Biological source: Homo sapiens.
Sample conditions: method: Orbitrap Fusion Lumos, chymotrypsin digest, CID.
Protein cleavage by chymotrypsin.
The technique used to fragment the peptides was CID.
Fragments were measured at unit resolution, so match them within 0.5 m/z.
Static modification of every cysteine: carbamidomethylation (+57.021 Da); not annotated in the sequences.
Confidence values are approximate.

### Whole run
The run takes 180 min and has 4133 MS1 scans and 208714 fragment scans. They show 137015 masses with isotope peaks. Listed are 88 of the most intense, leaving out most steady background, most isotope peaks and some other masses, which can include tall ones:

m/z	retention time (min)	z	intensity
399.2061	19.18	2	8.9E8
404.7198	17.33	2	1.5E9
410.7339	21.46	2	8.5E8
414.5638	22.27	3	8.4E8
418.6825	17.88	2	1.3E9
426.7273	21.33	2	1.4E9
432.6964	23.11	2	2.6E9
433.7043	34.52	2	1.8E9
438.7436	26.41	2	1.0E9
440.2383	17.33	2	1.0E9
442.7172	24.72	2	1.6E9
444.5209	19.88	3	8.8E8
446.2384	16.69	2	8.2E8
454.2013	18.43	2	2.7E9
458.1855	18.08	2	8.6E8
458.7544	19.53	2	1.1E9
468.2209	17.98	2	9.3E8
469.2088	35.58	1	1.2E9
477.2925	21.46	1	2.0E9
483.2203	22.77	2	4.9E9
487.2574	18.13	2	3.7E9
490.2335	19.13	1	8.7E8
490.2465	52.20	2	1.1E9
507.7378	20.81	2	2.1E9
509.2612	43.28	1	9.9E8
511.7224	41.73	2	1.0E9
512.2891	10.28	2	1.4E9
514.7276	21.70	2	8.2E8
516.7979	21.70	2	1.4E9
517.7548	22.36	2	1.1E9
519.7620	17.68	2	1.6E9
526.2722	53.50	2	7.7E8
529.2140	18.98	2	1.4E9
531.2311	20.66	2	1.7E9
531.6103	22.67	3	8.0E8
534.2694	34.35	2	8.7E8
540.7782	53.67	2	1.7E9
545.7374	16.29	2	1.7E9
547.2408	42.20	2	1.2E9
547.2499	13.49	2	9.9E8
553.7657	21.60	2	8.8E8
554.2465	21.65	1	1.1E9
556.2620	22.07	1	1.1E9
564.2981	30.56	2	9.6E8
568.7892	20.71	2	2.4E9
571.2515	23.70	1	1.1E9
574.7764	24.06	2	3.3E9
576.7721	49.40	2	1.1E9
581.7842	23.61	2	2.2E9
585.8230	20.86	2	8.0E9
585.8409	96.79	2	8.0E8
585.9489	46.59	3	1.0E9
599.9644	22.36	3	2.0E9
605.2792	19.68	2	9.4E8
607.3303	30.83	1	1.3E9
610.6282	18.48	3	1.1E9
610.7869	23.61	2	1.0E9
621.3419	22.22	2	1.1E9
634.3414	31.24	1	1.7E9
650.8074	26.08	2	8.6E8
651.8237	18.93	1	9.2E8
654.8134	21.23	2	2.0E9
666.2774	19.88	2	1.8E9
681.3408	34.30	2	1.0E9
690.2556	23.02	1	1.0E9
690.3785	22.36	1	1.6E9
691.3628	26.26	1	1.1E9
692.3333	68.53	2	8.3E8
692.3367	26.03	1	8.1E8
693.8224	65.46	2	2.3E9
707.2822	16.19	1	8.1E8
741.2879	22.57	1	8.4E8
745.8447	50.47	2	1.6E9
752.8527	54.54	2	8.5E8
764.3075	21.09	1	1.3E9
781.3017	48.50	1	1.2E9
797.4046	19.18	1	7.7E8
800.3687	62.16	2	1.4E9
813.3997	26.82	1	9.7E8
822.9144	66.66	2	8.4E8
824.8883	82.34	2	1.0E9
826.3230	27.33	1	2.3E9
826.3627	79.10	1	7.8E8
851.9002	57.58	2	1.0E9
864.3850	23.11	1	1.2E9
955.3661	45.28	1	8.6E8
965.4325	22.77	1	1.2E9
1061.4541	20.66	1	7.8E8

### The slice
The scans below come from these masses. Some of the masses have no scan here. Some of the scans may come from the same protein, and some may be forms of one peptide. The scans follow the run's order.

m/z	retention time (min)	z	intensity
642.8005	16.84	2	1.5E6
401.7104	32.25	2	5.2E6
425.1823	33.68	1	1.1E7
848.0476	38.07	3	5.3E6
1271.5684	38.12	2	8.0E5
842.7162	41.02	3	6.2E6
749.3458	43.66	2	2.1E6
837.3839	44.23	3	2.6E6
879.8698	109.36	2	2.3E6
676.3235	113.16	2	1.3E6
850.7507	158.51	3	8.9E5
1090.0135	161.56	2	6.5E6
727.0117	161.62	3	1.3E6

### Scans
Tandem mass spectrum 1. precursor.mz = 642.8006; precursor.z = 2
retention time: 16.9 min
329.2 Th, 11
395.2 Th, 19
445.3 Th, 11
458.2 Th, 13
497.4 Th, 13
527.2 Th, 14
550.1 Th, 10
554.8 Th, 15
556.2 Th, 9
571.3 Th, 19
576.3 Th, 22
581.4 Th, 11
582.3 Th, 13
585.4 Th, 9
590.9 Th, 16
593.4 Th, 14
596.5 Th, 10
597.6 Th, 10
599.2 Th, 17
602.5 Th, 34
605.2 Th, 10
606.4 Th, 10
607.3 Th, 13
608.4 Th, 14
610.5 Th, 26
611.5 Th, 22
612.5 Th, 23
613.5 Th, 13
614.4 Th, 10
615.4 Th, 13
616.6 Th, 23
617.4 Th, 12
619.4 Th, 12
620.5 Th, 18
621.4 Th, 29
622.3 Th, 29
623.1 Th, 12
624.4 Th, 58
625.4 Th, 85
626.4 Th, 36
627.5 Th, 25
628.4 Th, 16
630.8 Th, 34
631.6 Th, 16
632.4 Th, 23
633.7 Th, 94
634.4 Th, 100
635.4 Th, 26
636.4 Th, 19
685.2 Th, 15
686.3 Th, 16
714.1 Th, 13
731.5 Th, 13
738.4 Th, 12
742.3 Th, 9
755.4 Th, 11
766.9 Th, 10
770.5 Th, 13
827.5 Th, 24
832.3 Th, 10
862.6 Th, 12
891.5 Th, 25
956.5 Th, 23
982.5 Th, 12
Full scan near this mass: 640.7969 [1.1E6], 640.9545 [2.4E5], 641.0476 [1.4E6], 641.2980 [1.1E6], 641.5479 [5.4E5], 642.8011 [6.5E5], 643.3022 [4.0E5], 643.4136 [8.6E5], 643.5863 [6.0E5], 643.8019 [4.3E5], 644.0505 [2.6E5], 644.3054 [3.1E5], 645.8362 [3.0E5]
Best hit: RGDEGPPGSEGAR (prob. 0.99)
Labelled peaks:
633.7  prec-H2O++
827.5  y9
956.5  y10
576.3  y6
458.2  b4
770.5  y8
982.5  b10
329.2  b3

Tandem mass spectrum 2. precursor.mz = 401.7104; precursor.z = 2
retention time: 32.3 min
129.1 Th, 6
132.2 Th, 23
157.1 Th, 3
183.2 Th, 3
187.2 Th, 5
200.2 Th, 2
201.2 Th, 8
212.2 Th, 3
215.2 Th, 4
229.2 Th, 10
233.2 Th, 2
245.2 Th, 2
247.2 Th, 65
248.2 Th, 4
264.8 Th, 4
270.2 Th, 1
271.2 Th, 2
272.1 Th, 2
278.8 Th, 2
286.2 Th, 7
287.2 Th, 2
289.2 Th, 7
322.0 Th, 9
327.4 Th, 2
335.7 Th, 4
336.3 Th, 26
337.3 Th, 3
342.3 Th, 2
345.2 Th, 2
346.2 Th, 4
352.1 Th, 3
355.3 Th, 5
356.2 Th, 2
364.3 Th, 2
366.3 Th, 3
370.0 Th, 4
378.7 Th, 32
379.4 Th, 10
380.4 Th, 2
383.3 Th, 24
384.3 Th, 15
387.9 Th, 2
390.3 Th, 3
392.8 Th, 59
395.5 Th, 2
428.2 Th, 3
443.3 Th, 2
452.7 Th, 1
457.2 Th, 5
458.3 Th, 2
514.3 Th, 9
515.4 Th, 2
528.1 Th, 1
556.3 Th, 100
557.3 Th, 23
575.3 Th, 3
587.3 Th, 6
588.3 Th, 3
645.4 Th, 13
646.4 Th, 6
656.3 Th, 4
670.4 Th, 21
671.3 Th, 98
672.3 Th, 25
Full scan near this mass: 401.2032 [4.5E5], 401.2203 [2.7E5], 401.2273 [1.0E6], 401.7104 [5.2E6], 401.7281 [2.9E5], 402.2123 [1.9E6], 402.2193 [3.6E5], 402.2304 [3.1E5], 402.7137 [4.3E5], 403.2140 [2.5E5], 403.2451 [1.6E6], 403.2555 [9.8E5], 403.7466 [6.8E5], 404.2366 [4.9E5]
Best hit: KCGPIDL (prob. 0.98)
Labelled peaks:
556.3  b5
671.3  b6
247.2  y2
392.8  prec-H2O++
336.3  b6++
672.3  b6 isotope
132.2  y1
557.3  b5 isotope
229.2  y2-H2O
514.3  y5
289.2  b2
457.2  y4
656.3  y6-H2O
346.2  b3
271.2  b2-H2O
515.4  y5 isotope
443.3  b4

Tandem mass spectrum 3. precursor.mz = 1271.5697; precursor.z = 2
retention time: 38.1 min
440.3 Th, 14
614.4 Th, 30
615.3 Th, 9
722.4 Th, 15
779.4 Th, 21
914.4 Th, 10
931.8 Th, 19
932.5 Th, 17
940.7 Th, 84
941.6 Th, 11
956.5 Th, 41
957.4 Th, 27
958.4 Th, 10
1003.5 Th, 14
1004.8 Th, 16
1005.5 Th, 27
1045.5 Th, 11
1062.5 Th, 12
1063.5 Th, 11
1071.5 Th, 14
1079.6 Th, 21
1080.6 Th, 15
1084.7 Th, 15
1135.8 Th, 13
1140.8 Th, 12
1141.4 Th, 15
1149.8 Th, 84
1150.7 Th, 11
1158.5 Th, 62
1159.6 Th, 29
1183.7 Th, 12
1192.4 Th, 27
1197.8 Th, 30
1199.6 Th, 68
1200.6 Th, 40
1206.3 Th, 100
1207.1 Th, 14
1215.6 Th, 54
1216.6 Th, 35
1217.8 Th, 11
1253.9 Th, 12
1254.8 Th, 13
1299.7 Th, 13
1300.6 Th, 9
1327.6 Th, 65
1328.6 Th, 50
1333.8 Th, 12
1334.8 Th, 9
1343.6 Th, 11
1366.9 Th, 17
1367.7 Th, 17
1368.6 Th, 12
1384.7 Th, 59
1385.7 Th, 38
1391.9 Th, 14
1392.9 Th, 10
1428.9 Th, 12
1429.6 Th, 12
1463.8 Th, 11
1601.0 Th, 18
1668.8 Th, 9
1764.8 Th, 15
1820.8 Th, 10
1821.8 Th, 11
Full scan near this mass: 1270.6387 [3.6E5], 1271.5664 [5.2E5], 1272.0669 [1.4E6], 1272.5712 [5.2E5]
Best hit: RGPEGPQGP(ox)P(ox)GHQGP(ox)P(ox)GPDECEIL (prob. 0.85)
Labelled peaks:
1206.3  b23++
940.7  b19++
1149.8  b22++
1199.6  b12
1327.6  b13
1158.5  y10
1384.7  b14
1215.6  y11
1328.6  b13 isotope
1200.6  b12 isotope
1385.7  b14 isotope
1216.6  y11 isotope
1159.6  y10 isotope
1005.5  b10
779.4  b8
1367.7  b14-NH3
932.5  y8
722.4  b7
1764.8  b18
440.3  b4
1299.7  a13
1368.6  b14-NH3 isotope
1062.5  b11
1343.6  y12
1821.8  y17 isotope
1045.5  b11-NH3 or y9
914.4  y8-H2O
1820.8  y17

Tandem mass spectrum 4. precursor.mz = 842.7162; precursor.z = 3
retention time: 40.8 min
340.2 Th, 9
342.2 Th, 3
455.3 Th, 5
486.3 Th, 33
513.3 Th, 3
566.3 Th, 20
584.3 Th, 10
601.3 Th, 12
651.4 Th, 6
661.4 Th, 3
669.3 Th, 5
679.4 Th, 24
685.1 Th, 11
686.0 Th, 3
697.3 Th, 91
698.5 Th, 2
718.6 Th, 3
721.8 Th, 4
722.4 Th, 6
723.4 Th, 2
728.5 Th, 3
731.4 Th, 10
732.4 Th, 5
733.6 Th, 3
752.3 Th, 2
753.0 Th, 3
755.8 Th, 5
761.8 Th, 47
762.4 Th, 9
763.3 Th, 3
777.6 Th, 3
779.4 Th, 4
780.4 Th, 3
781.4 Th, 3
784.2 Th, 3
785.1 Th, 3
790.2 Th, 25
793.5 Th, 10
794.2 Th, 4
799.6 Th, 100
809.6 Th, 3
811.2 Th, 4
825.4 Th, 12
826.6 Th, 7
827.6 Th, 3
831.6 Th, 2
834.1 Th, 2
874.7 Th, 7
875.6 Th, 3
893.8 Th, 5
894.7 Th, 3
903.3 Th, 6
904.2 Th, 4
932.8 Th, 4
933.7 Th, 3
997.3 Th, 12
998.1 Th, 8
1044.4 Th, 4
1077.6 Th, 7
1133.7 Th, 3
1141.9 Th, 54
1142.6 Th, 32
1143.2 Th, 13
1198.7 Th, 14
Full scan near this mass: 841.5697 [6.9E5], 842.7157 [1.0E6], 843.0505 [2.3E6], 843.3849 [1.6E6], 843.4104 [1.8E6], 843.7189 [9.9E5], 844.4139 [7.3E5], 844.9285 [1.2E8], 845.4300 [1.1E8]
Best hit: unassigned

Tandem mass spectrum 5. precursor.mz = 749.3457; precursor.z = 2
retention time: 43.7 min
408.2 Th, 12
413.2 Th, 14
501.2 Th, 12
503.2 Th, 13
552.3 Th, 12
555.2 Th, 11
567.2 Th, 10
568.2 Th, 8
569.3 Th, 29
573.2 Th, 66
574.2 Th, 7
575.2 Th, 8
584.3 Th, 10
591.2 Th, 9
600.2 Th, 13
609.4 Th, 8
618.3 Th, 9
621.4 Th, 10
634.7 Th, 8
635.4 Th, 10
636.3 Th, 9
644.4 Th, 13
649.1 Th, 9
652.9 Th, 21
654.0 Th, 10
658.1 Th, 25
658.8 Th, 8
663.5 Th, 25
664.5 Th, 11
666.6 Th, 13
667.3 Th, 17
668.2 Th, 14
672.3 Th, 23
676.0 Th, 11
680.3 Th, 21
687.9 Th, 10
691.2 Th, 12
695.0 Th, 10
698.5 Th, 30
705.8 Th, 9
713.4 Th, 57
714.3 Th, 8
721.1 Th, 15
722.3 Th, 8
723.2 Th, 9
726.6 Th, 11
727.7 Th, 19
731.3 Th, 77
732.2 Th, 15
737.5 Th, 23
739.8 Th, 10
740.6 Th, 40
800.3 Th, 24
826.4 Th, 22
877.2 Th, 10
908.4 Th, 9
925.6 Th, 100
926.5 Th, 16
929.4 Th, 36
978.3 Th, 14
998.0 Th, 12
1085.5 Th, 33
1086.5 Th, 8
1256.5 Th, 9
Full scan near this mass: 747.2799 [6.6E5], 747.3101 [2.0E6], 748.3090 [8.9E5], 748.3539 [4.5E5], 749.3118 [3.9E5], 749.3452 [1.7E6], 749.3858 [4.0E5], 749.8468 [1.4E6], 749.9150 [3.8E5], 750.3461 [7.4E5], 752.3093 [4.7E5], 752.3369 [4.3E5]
Best hit: IKNNVEQVCCSF (prob. 0.99)
Labelled peaks:
925.6  b8
573.2  y4
740.6  prec-H2O++
929.4  y7
1085.5  b9
698.5  b6
569.3  b5
800.3  y6
672.3  y5
826.4  b7
680.3  b6-H2O
926.5  b8 isotope
413.2  y3
552.3  b5-NH3
555.2  y4-H2O
908.4  b8-NH3
1256.5  y10
1086.5  b9 isotope
574.2  y4 isotope

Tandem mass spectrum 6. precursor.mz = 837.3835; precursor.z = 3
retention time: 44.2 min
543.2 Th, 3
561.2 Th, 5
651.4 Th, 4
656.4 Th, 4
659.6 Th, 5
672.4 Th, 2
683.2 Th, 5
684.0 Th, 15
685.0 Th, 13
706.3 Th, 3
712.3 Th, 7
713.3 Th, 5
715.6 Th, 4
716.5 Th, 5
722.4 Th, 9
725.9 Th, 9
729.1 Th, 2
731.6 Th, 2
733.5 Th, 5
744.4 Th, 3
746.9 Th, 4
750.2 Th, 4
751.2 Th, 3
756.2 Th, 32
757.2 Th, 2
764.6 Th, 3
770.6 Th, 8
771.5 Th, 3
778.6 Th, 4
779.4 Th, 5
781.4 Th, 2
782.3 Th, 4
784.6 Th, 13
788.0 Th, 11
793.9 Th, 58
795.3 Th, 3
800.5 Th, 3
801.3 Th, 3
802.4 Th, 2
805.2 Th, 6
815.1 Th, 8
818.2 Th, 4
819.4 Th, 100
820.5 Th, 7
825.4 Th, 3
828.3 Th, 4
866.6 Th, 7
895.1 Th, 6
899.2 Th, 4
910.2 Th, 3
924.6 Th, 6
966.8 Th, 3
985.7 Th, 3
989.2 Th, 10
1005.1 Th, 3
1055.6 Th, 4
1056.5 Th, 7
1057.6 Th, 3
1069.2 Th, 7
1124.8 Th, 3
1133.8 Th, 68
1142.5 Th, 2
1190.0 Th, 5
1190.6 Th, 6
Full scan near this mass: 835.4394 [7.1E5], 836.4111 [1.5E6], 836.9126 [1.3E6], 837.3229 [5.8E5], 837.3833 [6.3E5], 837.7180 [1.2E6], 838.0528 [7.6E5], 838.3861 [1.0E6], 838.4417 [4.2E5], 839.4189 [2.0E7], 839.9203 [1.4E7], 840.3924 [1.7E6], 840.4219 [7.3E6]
Compared with scan 3, this peptide measures about 32.00 Da lighter. Recurring here: that scan's b7 and b8. Moved by the same mass, divided by the ion's charge: that scan's b22++ to 1133.8.
Best hit: RGPEGPQGPP(ox)GHQGPP(ox)GPDECEIL (prob. 0.55); else RGPEGPQGPP(ox)GHQGPPGP(ox)DECEIL (prob. 0.05)
Labelled peaks (first sequence):
1133.8  b22++
793.9  b23+++
756.2  b22+++
989.2  b20++
722.4  b7
779.4  b8
1142.5  y10

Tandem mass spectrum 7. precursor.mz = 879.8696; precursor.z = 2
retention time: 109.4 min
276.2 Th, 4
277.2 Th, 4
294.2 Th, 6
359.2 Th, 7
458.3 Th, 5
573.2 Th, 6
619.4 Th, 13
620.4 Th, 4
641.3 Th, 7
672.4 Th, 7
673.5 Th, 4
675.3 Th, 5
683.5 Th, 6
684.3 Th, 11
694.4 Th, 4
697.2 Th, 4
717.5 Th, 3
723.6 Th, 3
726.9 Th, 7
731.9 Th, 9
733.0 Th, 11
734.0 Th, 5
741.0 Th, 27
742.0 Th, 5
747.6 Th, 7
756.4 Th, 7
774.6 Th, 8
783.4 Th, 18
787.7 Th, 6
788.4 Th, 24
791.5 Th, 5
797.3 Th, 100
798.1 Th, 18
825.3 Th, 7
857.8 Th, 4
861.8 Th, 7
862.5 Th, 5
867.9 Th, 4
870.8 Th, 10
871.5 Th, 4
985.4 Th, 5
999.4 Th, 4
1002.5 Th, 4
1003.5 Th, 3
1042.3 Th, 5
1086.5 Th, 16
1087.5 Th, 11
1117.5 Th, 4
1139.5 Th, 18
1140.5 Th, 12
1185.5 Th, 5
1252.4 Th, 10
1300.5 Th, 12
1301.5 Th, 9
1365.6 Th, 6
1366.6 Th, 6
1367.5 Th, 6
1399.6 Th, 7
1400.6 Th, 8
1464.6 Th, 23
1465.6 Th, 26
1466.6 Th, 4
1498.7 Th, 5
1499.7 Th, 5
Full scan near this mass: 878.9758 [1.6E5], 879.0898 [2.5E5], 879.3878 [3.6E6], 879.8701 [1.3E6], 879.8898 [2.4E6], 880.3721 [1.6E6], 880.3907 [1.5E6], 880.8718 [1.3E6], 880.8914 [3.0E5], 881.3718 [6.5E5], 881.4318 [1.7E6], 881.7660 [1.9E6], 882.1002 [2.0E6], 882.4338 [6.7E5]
Best hit: SCCECKCGPIDLLF (prob. 0.99)
Labelled peaks:
797.3  a6 or b13++
741.0  b12++
1139.5  b9
1140.5  b9 isotope
684.3  b11++
1252.4  b10
870.8  prec-H2O++
731.9  b12-H2O++
774.6  y7
825.3  b6
985.4  b7
1042.3  b8
697.2  b5
717.5  y6

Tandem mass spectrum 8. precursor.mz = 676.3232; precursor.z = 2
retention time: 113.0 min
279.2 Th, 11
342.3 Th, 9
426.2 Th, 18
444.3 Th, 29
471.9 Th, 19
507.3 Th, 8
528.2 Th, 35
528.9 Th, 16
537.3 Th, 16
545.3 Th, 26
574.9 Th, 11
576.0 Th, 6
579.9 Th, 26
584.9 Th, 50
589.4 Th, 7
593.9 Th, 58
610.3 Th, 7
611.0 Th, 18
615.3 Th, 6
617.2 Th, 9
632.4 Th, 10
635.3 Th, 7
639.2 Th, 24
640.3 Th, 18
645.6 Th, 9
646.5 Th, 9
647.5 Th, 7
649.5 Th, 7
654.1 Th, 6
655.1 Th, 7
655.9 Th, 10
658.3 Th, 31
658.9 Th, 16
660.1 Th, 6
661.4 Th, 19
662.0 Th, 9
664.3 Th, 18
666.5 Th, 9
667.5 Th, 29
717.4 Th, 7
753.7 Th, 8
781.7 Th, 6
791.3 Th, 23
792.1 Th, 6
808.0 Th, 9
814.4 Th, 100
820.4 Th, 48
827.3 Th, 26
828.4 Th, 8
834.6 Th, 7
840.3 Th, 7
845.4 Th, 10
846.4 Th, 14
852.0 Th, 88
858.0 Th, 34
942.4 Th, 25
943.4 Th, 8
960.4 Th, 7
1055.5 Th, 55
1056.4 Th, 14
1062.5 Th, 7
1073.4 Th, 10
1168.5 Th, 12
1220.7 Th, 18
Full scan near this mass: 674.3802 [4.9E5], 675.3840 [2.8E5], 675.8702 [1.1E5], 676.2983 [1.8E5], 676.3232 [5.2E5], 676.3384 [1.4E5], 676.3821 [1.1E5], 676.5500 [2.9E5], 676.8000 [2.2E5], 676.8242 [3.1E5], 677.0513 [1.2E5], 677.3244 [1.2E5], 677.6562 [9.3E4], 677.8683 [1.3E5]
Against scan 7, this peptide measures about 407.09 Da lighter. Recurring here: that scan's y6. Moved by the same mass, divided by the ion's charge: that scan's b8 to 635.3 (b5 here), b10 to 845.4 (b7 here), b12++ to 537.3 (b9++ here).
Best hit: ECKCGPIDLLF (prob. 0.99)
Labelled peaks:
593.9  b10++
1055.5  b9-H2O
667.5  prec-H2O++
827.3  b7-H2O
942.4  b8-H2O
537.3  b9++
1168.5  b10-H2O
279.2  y2
845.4  b7
1073.4  b9
617.2  b5-H2O
507.3  y4
635.3  b5
1062.5  y9
717.4  y6
960.4  b8

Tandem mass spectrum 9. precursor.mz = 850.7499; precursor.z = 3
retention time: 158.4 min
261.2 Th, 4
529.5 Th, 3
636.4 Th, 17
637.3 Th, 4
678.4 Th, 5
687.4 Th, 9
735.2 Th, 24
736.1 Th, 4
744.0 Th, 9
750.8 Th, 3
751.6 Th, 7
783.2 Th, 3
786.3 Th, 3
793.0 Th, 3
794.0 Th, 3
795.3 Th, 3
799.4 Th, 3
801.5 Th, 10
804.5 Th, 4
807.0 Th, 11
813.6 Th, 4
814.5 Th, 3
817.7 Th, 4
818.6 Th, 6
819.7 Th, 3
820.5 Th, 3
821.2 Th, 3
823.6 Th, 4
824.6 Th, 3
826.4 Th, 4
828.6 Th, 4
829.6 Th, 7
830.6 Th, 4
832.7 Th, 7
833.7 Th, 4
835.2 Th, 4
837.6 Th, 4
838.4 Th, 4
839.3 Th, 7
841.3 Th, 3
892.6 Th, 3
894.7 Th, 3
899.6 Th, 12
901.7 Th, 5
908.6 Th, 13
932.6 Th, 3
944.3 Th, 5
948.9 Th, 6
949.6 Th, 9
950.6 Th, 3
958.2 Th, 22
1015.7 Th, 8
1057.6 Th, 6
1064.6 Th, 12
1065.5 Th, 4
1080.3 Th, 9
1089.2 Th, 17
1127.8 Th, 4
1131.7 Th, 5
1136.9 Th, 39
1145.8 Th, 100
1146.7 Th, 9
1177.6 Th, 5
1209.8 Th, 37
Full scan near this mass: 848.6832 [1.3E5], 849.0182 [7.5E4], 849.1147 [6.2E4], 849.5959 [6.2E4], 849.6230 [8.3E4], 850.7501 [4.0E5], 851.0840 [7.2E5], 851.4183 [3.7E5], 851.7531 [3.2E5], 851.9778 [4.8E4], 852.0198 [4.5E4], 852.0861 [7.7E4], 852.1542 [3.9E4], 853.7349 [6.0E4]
Best hit: GQSRDAEEAISQTIDTIVDM(ox)IKN (prob. 0.99)
Labelled peaks:
1145.8  b21++
1136.9  b21-H2O++
1209.8  b22++
958.2  b18++
636.4  y5
1089.2  b20++
908.6  b17++
899.6  b17-H2O++
1064.6  y9
807.0  b22+++
801.5  b15++
687.4  b13++
1080.3  b20-H2O++
744.0  b14++
949.6  y8
1015.7  b19++
1057.6  b10
1177.6  y10
1065.5  y9 isotope
261.2  y2
637.3  y5 isotope
950.6  y8 isotope
932.6  y8-NH3

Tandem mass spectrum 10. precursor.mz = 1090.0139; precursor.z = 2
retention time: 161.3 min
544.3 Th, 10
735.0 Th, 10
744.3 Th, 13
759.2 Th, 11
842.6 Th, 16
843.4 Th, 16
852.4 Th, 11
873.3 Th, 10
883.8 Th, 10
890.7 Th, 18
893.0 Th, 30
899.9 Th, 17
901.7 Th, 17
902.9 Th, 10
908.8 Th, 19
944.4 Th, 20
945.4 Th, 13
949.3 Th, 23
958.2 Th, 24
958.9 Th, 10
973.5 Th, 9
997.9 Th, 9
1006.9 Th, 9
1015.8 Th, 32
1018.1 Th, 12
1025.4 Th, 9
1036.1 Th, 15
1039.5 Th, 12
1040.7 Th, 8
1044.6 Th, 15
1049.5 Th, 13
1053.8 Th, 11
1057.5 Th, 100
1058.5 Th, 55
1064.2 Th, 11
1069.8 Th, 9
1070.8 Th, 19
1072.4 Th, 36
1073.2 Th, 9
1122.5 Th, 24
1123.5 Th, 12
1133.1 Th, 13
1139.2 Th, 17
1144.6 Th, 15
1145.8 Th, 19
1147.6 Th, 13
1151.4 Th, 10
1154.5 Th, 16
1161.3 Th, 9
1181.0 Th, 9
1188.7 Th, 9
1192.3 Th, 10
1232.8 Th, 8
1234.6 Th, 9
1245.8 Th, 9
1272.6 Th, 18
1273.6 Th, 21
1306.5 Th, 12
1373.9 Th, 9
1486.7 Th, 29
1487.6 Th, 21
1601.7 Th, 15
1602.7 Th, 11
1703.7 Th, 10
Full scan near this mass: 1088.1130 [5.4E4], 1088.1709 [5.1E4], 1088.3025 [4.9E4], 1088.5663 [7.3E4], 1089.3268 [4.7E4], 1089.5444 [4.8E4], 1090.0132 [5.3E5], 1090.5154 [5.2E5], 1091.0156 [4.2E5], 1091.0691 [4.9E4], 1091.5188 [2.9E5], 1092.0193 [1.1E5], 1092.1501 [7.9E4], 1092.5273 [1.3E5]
Compared with scan 9, this peptide measures about 371.21 Da lighter. The peaks in common include scan 9's b10, b18++ and b19++.
Best hit: GQSRDAEEAISQTIDTIVDM (prob. 0.99)
Labelled peaks:
1057.5  b10
1058.5  b10 isotope
1015.8  b19++
1486.7  b14
1122.5  y10
958.2  b18++
1487.6  b14 isotope
944.4  b9
1272.6  b12
1144.6  b11
1601.7  b15
945.4  b9 isotope
744.3  b7
1123.5  y10 isotope
1039.5  b10-H2O
1602.7  b15 isotope
544.3  b5
873.3  b8

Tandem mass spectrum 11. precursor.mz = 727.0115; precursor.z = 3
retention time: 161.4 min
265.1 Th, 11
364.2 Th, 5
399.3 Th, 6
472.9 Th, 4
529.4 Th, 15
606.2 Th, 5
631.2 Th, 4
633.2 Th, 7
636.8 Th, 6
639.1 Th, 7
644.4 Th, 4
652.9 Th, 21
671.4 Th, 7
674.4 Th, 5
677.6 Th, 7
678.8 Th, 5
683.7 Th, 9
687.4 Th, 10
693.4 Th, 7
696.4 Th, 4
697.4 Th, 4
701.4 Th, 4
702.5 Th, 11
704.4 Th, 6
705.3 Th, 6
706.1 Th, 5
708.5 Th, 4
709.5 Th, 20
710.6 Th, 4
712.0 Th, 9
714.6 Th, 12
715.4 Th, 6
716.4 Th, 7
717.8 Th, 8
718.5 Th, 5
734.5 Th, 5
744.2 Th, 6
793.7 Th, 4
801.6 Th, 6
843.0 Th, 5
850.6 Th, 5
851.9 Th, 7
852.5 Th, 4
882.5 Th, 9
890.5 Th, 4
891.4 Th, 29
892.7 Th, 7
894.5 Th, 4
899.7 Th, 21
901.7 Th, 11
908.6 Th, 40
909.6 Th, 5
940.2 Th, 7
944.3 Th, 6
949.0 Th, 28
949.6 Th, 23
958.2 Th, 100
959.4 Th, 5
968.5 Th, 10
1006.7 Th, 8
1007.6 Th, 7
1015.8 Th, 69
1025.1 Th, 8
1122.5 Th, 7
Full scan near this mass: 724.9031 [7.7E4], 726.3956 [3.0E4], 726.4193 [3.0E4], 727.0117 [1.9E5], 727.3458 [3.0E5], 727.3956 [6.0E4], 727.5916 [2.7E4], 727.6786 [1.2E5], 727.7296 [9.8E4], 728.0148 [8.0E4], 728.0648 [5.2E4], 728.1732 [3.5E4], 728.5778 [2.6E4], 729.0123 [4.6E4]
The same neutral mass as scan 10, in a different charge state and at about the same time. The peaks in common include that scan's b9, b18++, b19++ and y10.
Best hit: GQSRDAEEAISQTIDTIVDM (prob. 0.99)
Labelled peaks:
958.2  b18++
1015.8  b19++
908.6  b17++
949.0  b18-H2O++
899.7  b17-H2O++
529.4  b10++
265.1  y2
687.4  b13++
1122.5  y10
851.9  b16++
693.4  y6
944.3  b9
636.8  b12++
801.6  b15++
364.2  y3

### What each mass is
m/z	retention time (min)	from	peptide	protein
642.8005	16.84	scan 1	RGDEGPPGSEGAR	COL6A1
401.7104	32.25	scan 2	KCGPIDL	COL6A1
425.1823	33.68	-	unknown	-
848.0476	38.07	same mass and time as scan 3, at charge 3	RGPEGPQGP(ox)P(ox)GHQGP(ox)P(ox)GPDECEIL	COL6A1
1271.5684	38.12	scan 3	RGPEGPQGP(ox)P(ox)GHQGP(ox)P(ox)GPDECEIL	COL6A1
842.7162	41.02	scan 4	unknown	-
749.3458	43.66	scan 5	IKNNVEQVCCSF	COL6A1
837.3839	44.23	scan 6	RGPEGPQGPP(ox)GHQGPP(ox)GPDECEIL (uncertain)	COL6A1, if the peptide is right
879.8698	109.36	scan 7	SCCECKCGPIDLLF	COL6A1
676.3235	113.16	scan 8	ECKCGPIDLLF	COL6A1
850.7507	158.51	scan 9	GQSRDAEEAISQTIDTIVDM(ox)IKN	COL6A1
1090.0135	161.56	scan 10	GQSRDAEEAISQTIDTIVDM	COL6A1
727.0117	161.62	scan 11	GQSRDAEEAISQTIDTIVDM	COL6A1

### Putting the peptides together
- Scans 1, 2, 3, 5, 7, 8, 9, 10 and 11: 8 peptides of Collagen alpha-1(VI) chain (COL6A1, P12109). These scans cover residues 219-250, 478-490, 574-597 and 605-618 of its 1028 residues. Scan 6 may belong here too.